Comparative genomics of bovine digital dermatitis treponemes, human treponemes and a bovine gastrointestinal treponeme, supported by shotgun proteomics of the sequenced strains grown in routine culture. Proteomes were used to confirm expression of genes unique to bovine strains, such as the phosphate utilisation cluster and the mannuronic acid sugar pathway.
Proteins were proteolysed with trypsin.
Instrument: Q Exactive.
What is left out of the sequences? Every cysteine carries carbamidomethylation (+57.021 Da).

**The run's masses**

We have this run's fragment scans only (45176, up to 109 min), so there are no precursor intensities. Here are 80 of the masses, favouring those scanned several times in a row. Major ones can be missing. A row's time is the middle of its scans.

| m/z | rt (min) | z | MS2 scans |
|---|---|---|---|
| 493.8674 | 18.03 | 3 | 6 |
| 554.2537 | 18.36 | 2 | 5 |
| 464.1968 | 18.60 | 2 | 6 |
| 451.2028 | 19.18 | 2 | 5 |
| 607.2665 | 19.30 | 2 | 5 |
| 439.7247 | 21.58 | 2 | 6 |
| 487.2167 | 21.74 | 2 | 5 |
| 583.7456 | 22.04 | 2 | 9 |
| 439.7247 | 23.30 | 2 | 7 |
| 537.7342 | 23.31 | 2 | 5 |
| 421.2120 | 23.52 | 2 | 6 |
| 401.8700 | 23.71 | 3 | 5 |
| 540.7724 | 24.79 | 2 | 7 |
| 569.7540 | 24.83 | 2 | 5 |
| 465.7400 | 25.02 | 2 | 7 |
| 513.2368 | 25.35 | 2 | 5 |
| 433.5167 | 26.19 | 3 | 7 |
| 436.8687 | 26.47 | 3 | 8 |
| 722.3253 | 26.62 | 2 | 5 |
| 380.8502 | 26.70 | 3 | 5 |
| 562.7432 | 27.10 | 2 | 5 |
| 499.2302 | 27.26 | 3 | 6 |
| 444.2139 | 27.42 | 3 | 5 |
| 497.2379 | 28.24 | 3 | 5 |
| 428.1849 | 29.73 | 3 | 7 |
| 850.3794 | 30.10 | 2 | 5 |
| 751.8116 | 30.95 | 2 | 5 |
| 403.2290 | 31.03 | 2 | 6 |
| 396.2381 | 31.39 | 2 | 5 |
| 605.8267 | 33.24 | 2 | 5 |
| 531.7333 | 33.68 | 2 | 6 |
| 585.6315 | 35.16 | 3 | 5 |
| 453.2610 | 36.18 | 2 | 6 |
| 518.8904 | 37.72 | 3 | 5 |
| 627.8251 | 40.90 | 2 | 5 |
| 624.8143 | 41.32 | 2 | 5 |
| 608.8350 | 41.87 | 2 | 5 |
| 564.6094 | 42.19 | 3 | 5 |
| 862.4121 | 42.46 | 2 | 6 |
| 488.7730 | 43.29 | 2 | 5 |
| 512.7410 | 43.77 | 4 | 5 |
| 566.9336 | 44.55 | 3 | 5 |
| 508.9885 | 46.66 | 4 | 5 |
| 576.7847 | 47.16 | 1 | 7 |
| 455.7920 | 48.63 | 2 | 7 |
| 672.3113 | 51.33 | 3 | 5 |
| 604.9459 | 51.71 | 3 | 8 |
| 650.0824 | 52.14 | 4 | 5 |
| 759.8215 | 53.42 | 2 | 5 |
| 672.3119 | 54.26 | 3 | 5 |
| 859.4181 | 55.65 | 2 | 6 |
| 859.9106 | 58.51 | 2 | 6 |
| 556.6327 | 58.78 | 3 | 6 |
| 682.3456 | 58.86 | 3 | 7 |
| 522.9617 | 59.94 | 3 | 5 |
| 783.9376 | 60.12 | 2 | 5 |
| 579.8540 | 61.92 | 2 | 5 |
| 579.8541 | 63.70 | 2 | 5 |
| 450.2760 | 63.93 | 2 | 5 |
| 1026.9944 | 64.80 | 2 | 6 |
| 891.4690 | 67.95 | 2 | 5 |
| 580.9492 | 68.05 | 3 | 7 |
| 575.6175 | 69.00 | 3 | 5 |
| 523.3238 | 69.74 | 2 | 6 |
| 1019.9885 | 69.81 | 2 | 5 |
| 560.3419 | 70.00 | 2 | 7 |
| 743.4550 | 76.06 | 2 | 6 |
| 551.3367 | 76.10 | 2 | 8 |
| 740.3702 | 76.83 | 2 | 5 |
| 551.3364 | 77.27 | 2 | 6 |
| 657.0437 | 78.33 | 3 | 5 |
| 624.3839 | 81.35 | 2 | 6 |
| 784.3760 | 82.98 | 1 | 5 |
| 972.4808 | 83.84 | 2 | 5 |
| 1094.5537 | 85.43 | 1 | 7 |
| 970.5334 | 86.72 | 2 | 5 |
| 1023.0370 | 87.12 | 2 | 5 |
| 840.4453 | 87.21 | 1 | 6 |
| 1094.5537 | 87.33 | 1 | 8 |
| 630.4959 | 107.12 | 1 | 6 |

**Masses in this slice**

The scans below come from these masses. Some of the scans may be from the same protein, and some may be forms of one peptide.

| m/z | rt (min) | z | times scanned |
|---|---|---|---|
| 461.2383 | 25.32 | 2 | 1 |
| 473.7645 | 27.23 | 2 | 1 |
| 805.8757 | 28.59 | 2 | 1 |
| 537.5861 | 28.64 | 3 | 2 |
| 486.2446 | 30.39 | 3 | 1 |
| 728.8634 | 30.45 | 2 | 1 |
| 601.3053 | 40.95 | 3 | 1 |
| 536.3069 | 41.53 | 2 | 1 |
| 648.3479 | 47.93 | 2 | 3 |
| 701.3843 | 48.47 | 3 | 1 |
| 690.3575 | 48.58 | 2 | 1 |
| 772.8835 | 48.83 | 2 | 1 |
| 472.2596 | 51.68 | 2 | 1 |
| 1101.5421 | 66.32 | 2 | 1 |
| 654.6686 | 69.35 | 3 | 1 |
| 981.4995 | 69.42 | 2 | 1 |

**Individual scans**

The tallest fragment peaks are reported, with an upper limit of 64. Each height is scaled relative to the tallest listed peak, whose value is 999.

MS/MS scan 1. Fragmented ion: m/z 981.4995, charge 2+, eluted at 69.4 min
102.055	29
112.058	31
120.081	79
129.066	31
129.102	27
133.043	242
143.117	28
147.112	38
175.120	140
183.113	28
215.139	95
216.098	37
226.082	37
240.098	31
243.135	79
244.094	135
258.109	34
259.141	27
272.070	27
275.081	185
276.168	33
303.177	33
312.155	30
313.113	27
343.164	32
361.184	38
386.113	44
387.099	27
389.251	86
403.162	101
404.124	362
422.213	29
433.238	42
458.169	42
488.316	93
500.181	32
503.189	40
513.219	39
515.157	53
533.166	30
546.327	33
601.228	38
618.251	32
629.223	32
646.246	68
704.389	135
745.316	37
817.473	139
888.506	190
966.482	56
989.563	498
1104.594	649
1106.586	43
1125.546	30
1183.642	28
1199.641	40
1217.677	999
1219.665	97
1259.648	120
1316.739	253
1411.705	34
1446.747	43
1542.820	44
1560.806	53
Labelled peaks: {"E immonium": 102.055, "C(cam) immonium": 133.043, "y1": 175.120, "a2": 215.139, "int NE-CO": 216.098, "int NE-H2O": 226.082, "b2": 243.135, "int NE": 244.094, "y2-NH3": 259.141, "int CN": 275.081, "y2": 276.168, "int ECN-H2O": 386.113, "y3": 389.251, "b3": 403.162, "int ECN": 404.124, "y4": 488.316, "b4-NH3": 500.181, "int CNEV": 503.189, "int ECNE": 533.166, "a5": 618.251, "b5-NH3": 629.223, "b5": 646.246, "y6": 704.389, "b6": 745.316, "y7": 817.473, "y8": 888.506, "y9": 989.563, "y10": 1104.594, "y11-H2O": 1199.641, "y11": 1217.677, "y12": 1316.739, "y14-NH3": 1542.820}
Suggested sequence: LECNEVLDTALSEVLTR (confident)
From: Protein-export membrane protein SecF (secF, S6A921, Treponema pedis)

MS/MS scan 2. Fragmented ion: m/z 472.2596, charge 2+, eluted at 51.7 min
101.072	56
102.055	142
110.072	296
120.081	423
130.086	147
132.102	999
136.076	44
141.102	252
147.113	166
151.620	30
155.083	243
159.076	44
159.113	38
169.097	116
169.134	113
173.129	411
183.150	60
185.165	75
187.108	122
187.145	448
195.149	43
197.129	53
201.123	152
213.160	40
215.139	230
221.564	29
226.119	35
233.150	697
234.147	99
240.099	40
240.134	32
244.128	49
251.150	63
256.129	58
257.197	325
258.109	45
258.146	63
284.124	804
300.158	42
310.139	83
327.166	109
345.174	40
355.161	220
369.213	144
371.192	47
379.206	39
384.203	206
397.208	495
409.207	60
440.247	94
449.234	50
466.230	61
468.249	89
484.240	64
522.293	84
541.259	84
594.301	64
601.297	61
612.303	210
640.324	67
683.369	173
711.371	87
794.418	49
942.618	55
Labelled peaks: {"E immonium": 102.055, "y1": 132.102, "a2": 141.102, "b2": 169.097, "y2-H2O": 215.139, "b3": 226.119, "y2": 233.150, "int LSG-H2O": 240.134, "int SGV": 244.128, "int LSG": 258.146, "int PGE": 284.124, "int GEL": 300.158, "a4": 327.166, "b4": 355.161, "int PGEL": 397.208, "b5": 468.249, "int PGELS": 484.240, "int PGELSG": 541.259, "b7": 612.303, "a8": 683.369, "b8": 711.371}
Suggested sequence: APGELSGVTI (confident)
From: Protein-export membrane protein SecF (secF, S6A921, Treponema pedis)

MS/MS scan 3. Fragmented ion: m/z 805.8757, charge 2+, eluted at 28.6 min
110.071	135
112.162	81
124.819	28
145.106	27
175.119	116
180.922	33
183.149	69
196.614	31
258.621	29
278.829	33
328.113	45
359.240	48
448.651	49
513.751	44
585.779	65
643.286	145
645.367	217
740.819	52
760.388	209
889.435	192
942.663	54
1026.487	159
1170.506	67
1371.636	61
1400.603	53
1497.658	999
Labelled peaks: {"H immonium": 110.071, "y1": 175.119, "a2": 183.149, "int PDD": 328.113, "y3": 359.240, "y9²⁺": 513.751, "y11²⁺": 585.779, "y12²⁺": 643.286, "y6": 645.367, "y14-NH3²⁺": 740.819, "y7": 760.388, "y8": 889.435, "y9": 1026.487, "y13": 1400.603, "y14": 1497.658}
Suggested sequence: LPDDGSHEDANTALR (confident)
From: Protein-export membrane protein SecF (secF, S6A921, Treponema pedis)

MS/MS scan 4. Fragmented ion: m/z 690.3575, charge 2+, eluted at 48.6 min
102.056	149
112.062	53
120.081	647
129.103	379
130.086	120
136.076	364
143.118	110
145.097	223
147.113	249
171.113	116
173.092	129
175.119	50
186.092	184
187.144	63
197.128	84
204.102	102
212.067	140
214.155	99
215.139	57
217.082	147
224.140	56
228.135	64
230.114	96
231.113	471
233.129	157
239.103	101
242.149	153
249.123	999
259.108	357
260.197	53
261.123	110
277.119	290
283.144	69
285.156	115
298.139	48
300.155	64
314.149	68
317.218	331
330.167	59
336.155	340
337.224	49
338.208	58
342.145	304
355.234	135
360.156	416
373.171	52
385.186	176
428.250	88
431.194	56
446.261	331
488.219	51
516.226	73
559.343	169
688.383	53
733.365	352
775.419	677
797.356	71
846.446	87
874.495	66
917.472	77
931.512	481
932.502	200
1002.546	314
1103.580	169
Labelled peaks: {"a1": 102.056, "F immonium": 120.081, "y1-H2O": 129.103, "y1-NH3": 130.086, "int GL-CO": 143.118, "int TA-CO": 145.097, "y1": 147.113, "int GL": 171.113, "int TA": 173.092, "int SE": 217.082, "int AGV": 228.135, "int TAG": 230.114, "a2": 249.123, "b2-H2O": 259.108, "y2": 260.197, "b2": 277.119, "int IEG": 300.155, "y3": 317.218, "int SEI": 330.167, "b3-H2O": 360.156, "int GVSE": 373.171, "y4-H2O": 428.250, "b4-H2O": 431.194, "y4": 446.261, "b5-H2O": 488.219, "y5": 559.343, "y6": 688.383, "y7": 775.419, "y8": 874.495, "y9": 931.512, "y10": 1002.546, "y11": 1103.580}
Suggested sequence: EFTAGVSEIEGLK (confident)
From: Protein-export membrane protein SecF (secF, S6A921, Treponema pedis)

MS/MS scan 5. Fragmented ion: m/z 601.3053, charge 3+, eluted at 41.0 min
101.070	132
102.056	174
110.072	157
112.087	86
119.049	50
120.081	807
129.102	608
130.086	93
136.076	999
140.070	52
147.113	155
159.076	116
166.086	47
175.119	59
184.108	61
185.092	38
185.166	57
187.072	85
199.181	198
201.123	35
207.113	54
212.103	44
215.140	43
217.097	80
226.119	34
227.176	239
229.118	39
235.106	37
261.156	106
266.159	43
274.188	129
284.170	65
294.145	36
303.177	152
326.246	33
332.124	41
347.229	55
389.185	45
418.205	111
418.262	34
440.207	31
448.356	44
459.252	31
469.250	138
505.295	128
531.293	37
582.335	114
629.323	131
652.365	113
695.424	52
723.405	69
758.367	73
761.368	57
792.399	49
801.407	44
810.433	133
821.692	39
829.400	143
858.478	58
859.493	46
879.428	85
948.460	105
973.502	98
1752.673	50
Labelled peaks: none
Suggested sequence: unassigned

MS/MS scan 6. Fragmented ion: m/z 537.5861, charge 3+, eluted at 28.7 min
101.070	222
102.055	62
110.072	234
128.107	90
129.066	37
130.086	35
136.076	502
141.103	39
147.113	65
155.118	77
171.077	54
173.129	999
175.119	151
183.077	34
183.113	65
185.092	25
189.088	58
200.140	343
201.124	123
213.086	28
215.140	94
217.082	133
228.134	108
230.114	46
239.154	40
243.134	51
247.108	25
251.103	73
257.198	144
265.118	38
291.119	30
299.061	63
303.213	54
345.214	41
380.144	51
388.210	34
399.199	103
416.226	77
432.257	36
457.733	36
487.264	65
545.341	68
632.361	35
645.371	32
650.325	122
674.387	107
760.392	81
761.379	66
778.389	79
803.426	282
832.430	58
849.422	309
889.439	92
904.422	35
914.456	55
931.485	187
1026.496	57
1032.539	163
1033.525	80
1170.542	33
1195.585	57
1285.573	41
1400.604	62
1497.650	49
The same neutral mass as scan 3, in a different charge state and at about the same time. The peaks in common include scan 3's y1, y6, y7, y8, y9, y13 and y14.
Labelled peaks: {"E immonium": 102.055, "H immonium": 110.072, "y1": 175.119, "y6": 645.371, "y7": 760.392, "y8": 889.439, "y9": 1026.496, "y11": 1170.542, "y12": 1285.573, "y13": 1400.604, "y14": 1497.650}
Suggested sequence: LPDDGSHEDANTALR (probable)
From: Protein-export membrane protein SecF (secF, S6A921, Treponema pedis)
Likely also present: TVTDYTQEEIERK (3+, m/z 537.94): y1 147.113, b2 201.124, y2 303.213, y3 432.257, y4 545.341, y5 674.387, y6 803.426, y7 931.485, y8 1032.539

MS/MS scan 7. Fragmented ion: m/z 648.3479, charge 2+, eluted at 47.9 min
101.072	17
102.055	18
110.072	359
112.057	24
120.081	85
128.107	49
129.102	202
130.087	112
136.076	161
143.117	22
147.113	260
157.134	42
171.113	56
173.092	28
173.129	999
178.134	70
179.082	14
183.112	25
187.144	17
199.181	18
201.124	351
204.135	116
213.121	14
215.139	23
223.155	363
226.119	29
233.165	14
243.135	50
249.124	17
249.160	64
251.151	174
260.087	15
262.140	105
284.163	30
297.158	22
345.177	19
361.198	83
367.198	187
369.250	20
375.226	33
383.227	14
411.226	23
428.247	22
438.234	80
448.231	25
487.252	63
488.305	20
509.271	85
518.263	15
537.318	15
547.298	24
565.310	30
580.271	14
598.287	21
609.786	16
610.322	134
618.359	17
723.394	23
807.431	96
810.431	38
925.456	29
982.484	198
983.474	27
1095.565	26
Labelled peaks: {"y1-H2O": 129.102, "y1-NH3": 130.087, "Y immonium": 136.076, "int IG-CO": 143.117, "y1": 147.113, "int IG": 171.113, "int TA": 173.092, "a2": 173.129, "b2-H2O": 183.112, "int LT-CO": 187.144, "b2": 201.124, "y2": 204.135, "int LT": 215.139, "int GDS": 260.087, "y3": 367.198, "y4": 438.234, "y5": 509.271, "y6": 610.322, "y7": 723.394, "y8": 810.431, "y9": 925.456, "y10": 982.484, "y11": 1095.565}
Suggested sequence: SIIGDSLTAAYGK (confident)
From: Protein-export membrane protein SecF (secF, S6A921, Treponema pedis)
Likely also present: HIQSVIEILDK (2+, m/z 647.87): b2 251.151, y2 262.140, y3 375.226, y4 488.305, b5 565.310, b7 807.431

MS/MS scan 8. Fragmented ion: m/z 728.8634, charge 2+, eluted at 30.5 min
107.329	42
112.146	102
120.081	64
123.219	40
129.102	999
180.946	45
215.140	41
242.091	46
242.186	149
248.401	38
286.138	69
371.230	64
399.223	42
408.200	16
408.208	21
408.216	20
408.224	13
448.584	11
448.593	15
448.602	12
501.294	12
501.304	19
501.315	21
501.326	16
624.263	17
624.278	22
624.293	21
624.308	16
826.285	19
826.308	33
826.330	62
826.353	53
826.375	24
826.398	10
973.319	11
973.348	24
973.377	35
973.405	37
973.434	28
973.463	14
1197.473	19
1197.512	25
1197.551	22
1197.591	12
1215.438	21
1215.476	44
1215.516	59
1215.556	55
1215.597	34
Labelled peaks: {"F immonium": 120.081, "y1-H2O": 129.102, "b2": 242.186, "b3": 371.230, "y4": 408.208, "b7-H2O²⁺": 408.216, "y6": 624.278, "y8": 826.353, "y9": 973.405, "y11-H2O": 1197.512, "y11": 1215.556}
Suggested sequence: LKELFSDSESSSK (confident)
From: Protein-export membrane protein SecF (secF, S6A921, Treponema pedis)

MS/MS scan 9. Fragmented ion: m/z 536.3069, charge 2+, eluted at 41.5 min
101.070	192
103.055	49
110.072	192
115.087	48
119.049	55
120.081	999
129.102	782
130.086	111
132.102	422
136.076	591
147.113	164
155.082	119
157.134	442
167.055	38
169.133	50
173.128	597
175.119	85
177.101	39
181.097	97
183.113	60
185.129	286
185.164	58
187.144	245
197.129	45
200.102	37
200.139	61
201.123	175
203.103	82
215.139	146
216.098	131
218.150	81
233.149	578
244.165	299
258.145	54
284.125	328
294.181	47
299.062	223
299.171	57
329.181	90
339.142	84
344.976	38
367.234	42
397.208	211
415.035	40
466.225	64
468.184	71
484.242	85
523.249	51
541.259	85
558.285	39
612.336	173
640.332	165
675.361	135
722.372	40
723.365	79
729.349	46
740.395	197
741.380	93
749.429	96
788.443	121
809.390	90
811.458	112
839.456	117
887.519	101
Compared with scan 2, this peptide measures about 128.09 Da heavier. Shared peaks include scan 2's y1 and y2. Moved by the same mass: scan 2's b7 to 740.395 (b8 here), b8 to 839.456 (b9 here).
Labelled peaks: {"y1": 132.102, "b2-NH3": 183.113, "b2": 200.139, "y2-H2O": 215.139, "y2": 233.149, "b5-NH3": 466.225, "b8-NH3": 723.365, "b8": 740.395, "b9": 839.456}
Suggested sequence: KAPGELSGVTI (probable)
From: Protein-export membrane protein SecF (secF, S6A921, Treponema pedis)

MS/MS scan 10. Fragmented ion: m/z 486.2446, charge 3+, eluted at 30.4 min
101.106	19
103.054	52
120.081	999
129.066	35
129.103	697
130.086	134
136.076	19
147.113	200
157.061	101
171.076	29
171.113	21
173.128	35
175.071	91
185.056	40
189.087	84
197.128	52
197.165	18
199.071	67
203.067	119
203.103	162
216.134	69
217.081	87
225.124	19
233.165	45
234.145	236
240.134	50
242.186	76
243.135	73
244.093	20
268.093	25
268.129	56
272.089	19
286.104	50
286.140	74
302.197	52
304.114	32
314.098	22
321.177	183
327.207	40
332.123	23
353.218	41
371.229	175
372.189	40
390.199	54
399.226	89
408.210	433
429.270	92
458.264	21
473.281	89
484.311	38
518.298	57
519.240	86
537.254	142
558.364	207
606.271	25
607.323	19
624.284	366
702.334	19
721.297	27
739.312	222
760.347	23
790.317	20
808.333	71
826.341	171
Same neutral mass as scan 8, at another charge and at about the same time. The peaks in common include scan 8's b2, b3, y4, y6 and y8.
Labelled peaks: {"K immonium": 101.106, "F immonium": 120.081, "y1-H2O": 129.103, "y1-NH3": 130.086, "y1": 147.113, "int SS-H2O": 157.061, "int SS": 175.071, "int SD-H2O": 185.056, "int SE-CO": 189.087, "int SE-H2O": 199.071, "int SD": 203.067, "y2-H2O": 216.134, "int SE": 217.081, "int EL-H2O": 225.124, "y2": 234.145, "b2": 242.186, "int EL": 243.135, "int SES-H2O": 286.104, "int SES": 304.114, "y3": 321.177, "b3-H2O": 353.218, "b3": 371.229, "y4-H2O": 390.199, "y4": 408.210, "b4": 484.311, "int KELF": 518.298, "y5-H2O": 519.240, "y5": 537.254, "y6-H2O": 606.271, "y6": 624.284, "y7-H2O": 721.297, "y7": 739.312, "y8-H2O": 808.333, "y8": 826.341}
Suggested sequence: LKELFSDSESSSK (confident)
From: Protein-export membrane protein SecF (secF, S6A921, Treponema pedis)

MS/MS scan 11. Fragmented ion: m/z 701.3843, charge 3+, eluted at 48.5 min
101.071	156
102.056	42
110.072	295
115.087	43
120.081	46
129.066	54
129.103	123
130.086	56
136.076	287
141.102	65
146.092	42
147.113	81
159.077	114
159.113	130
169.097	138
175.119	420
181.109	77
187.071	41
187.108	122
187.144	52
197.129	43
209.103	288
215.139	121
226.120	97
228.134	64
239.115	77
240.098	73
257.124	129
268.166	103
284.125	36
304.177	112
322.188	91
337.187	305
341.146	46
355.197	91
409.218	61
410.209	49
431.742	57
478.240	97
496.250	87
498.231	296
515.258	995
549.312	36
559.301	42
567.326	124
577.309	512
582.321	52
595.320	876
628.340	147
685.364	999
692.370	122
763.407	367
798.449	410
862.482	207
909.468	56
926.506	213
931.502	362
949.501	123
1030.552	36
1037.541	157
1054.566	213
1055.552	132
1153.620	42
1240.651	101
Labelled peaks: {"Q immonium": 101.071, "H immonium": 110.072, "int PA-CO": 141.102, "int SV-CO": 159.113, "int PA": 169.097, "y1": 175.119, "a2": 181.109, "int SV": 187.108, "int VP": 197.129, "b2": 209.103, "int PQ": 226.120, "int VQ": 228.134, "int QQ": 257.124, "int VPA": 268.166, "b3-H2O": 304.177, "b3": 322.188, "int PQD": 341.146, "int SVPA": 355.197, "b4": 409.218, "b9²⁺": 431.742, "b5-H2O": 478.240, "b5": 496.250, "y4-NH3": 498.231, "y4": 515.258, "a6": 567.326, "y10²⁺": 577.309, "int PAVSVQ": 582.321, "b6": 595.320, "y5": 628.340, "y6": 685.364, "b7": 692.370, "b8": 763.407, "y7": 798.449, "b9": 862.482, "y8-NH3": 909.468, "y8": 926.506, "b10-H2O": 931.502, "b10": 949.501, "b11-H2O": 1030.552, "y9-NH3": 1037.541, "y9": 1054.566, "y10": 1153.620, "y11": 1240.651}
Suggested sequence: HALSSVPAVSVQQLGLPQDR (confident)
From: Protein-export membrane protein SecF (secF, S6A921, Treponema pedis)

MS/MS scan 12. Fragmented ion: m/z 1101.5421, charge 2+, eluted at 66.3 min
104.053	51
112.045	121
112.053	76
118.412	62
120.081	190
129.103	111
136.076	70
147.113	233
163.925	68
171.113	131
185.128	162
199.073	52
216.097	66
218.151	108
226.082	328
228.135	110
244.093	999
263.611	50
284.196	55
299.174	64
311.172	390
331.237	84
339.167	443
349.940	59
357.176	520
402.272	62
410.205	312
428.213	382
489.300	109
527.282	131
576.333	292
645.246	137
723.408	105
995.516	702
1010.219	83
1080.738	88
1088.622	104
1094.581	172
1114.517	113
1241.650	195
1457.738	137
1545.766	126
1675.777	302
Labelled peaks: {"M immonium": 104.053, "F immonium": 120.081, "y1-H2O": 129.103, "y1": 147.113, "int AV": 171.113, "int IA": 185.128, "a2": 216.097, "y2": 218.151, "b2-H2O": 226.082, "int NI": 228.135, "b2": 244.093, "int IAV": 284.196, "y3": 331.237, "b3-H2O": 339.167, "b3": 357.176, "y4": 402.272, "b4-H2O": 410.205, "b4": 428.213, "y5": 489.300, "b5": 527.282, "y6": 576.333, "y7": 723.408, "y10": 995.516, "y11": 1094.581, "y12": 1241.650, "y14": 1457.738, "y16": 1675.777}
Suggested sequence: ENIAVMSTDFVGSQFSSALAK (confident)
From: Protein-export membrane protein SecF (secF, S6A921, Treponema pedis)

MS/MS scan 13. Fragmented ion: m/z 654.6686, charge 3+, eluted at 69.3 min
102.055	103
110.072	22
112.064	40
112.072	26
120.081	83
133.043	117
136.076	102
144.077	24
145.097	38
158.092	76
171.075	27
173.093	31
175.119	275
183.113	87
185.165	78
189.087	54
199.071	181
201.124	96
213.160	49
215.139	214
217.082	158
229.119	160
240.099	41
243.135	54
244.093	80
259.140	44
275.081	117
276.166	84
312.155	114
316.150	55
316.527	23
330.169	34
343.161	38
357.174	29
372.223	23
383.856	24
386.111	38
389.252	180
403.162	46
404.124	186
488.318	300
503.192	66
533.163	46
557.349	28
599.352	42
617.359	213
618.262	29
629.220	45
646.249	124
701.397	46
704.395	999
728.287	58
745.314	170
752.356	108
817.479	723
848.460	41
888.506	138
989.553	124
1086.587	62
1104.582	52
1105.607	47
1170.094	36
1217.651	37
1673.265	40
Same neutral mass as scan 1, at another charge and at about the same time. Recurring here: that scan's y3, y4, y6, y7, y8, y9, y10 and y11.
Labelled peaks: {"E immonium": 102.055, "C(cam) immonium": 133.043, "int TA-CO": 145.097, "y1-NH3": 158.092, "int TA": 173.093, "y1": 175.119, "int LS-H2O": 183.113, "int VL-CO": 185.165, "int DT-CO": 189.087, "int DT-H2O": 199.071, "int LS": 201.124, "int VL": 213.160, "a2": 215.139, "int DT": 217.082, "int EV": 229.119, "b2": 243.135, "int NE": 244.093, "y2-NH3": 259.140, "int CN": 275.081, "y2": 276.166, "int SEV": 316.150, "int NEV": 343.161, "y3-NH3": 372.223, "int ECN-H2O": 386.111, "y3": 389.252, "b3": 403.162, "int ECN": 404.124, "y4": 488.318, "int CNEV": 503.192, "int ECNE": 533.163, "y5-H2O": 599.352, "y5": 617.359, "b5-NH3": 629.220, "b5": 646.249, "y6": 704.395, "b6-NH3": 728.287, "b6": 745.314, "y7": 817.479, "y8": 888.506, "y9": 989.553, "y10-H2O": 1086.587, "y10": 1104.582, "y11": 1217.651}
Suggested sequence: LECNEVLDTALSEVLTR (confident)
From: Protein-export membrane protein SecF (secF, S6A921, Treponema pedis)

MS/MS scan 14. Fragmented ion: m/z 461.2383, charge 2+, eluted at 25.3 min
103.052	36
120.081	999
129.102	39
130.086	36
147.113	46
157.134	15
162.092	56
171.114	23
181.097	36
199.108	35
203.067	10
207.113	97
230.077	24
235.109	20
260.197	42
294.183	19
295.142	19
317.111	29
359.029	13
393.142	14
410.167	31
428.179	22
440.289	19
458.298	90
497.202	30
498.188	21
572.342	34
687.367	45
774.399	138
Labelled peaks: {"F immonium": 120.081, "y1-H2O": 129.102, "y1-NH3": 130.086, "y1": 147.113, "int PT-CO": 171.114, "int PT-H2O": 181.097, "int PT": 199.108, "int SD": 203.067, "a2": 207.113, "int DN": 230.077, "b2": 235.109, "y2": 260.197, "int SDN": 317.111, "int DNPT": 428.179, "y4-H2O": 440.289, "y4": 458.298, "y5": 572.342, "y6": 687.367, "y7": 774.399}
Suggested sequence: FSDNPTIK (confident)
From: Protein-export membrane protein SecF (secF, S6A921, Treponema pedis)

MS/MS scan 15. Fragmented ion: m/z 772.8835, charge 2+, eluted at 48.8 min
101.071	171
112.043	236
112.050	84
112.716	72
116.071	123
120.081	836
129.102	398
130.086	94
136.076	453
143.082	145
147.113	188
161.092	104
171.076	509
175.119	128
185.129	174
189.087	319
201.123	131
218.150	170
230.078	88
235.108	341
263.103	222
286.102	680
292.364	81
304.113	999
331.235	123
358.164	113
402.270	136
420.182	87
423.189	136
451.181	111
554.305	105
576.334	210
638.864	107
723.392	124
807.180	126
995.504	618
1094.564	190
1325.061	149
Relative to scan 12, the neutral mass is about 657.32 Da lighter. Recurring here: that scan's y1, y2, y3, y4, y6, y7, y10 and y11.
Labelled peaks: {"Q immonium": 101.071, "F immonium": 120.081, "y1-H2O": 129.102, "y1-NH3": 130.086, "y1": 147.113, "a2": 161.092, "b2-H2O": 171.076, "int AL": 185.129, "b2": 189.087, "y2-NH3": 201.123, "y2": 218.150, "int FS": 235.108, "int DF": 263.103, "b3-H2O": 286.102, "b3": 304.113, "y3": 331.235, "y4": 402.270, "a4": 423.189, "b4": 451.181, "y6": 576.334, "y7": 723.392, "y10": 995.504, "y11": 1094.564}
Suggested sequence: STDFVGSQFSSALAK (confident)
From: Protein-export membrane protein SecF (secF, S6A921, Treponema pedis)

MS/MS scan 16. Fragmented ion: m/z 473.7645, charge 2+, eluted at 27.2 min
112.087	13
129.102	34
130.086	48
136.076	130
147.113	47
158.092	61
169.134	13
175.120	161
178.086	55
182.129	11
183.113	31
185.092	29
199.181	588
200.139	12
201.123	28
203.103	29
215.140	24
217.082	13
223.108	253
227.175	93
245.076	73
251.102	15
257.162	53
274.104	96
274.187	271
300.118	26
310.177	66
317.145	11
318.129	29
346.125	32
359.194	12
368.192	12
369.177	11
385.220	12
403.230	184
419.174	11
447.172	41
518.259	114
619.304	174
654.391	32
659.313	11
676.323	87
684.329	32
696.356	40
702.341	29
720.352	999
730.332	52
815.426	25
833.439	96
Labelled peaks: {"R-NH3 immonium": 112.087, "y1-NH3": 158.092, "y1": 175.120, "int TT-H2O": 185.092, "a2": 199.181, "int TT": 203.103, "int IT": 215.140, "int TD": 217.082, "b2": 227.175, "int DE": 245.076, "y2-NH3": 257.162, "y2": 274.187, "int TTD-H2O": 300.118, "int TTD": 318.129, "int TDE": 346.125, "y3-H2O": 385.220, "y3": 403.230, "int TTDE": 447.172, "y4": 518.259, "y5": 619.304, "y6-H2O": 702.341, "y6": 720.352, "y7-H2O": 815.426, "y7": 833.439}
Suggested sequence: LITTDEVR (confident)
From: Protein-export membrane protein SecF (secF, S6A921, Treponema pedis)

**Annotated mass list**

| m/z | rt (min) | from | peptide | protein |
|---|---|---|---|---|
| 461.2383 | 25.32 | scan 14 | FSDNPTIK | secF |
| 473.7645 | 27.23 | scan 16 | LITTDEVR | secF |
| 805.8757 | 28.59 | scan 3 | LPDDGSHEDANTALR | secF |
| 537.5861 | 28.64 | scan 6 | LPDDGSHEDANTALR | secF |
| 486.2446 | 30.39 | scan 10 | LKELFSDSESSSK | secF |
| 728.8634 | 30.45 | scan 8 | LKELFSDSESSSK | secF |
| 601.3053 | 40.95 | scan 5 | no label | - |
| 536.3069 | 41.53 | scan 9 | KAPGELSGVTI | secF |
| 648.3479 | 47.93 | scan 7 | SIIGDSLTAAYGK | secF |
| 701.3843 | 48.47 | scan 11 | HALSSVPAVSVQQLGLPQDR | secF |
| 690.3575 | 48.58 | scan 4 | EFTAGVSEIEGLK | secF |
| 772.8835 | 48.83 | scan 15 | STDFVGSQFSSALAK | secF |
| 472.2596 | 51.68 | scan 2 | APGELSGVTI | secF |
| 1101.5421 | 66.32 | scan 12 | ENIAVMSTDFVGSQFSSALAK | secF |
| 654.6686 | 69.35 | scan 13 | LECNEVLDTALSEVLTR | secF |
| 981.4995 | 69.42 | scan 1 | LECNEVLDTALSEVLTR | secF |

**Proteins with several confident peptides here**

- Scans 1, 2, 3, 4, 6, 7, 8, 9, 10, 11, 12, 13, 14, 15 and 16: 12 peptides of Protein-export membrane protein SecF (secF, S6A921, Treponema pedis). These scans cover residues 92-112, 123-135, 152-179, 185-233, 320-336 and 403-413 of its 413 residues.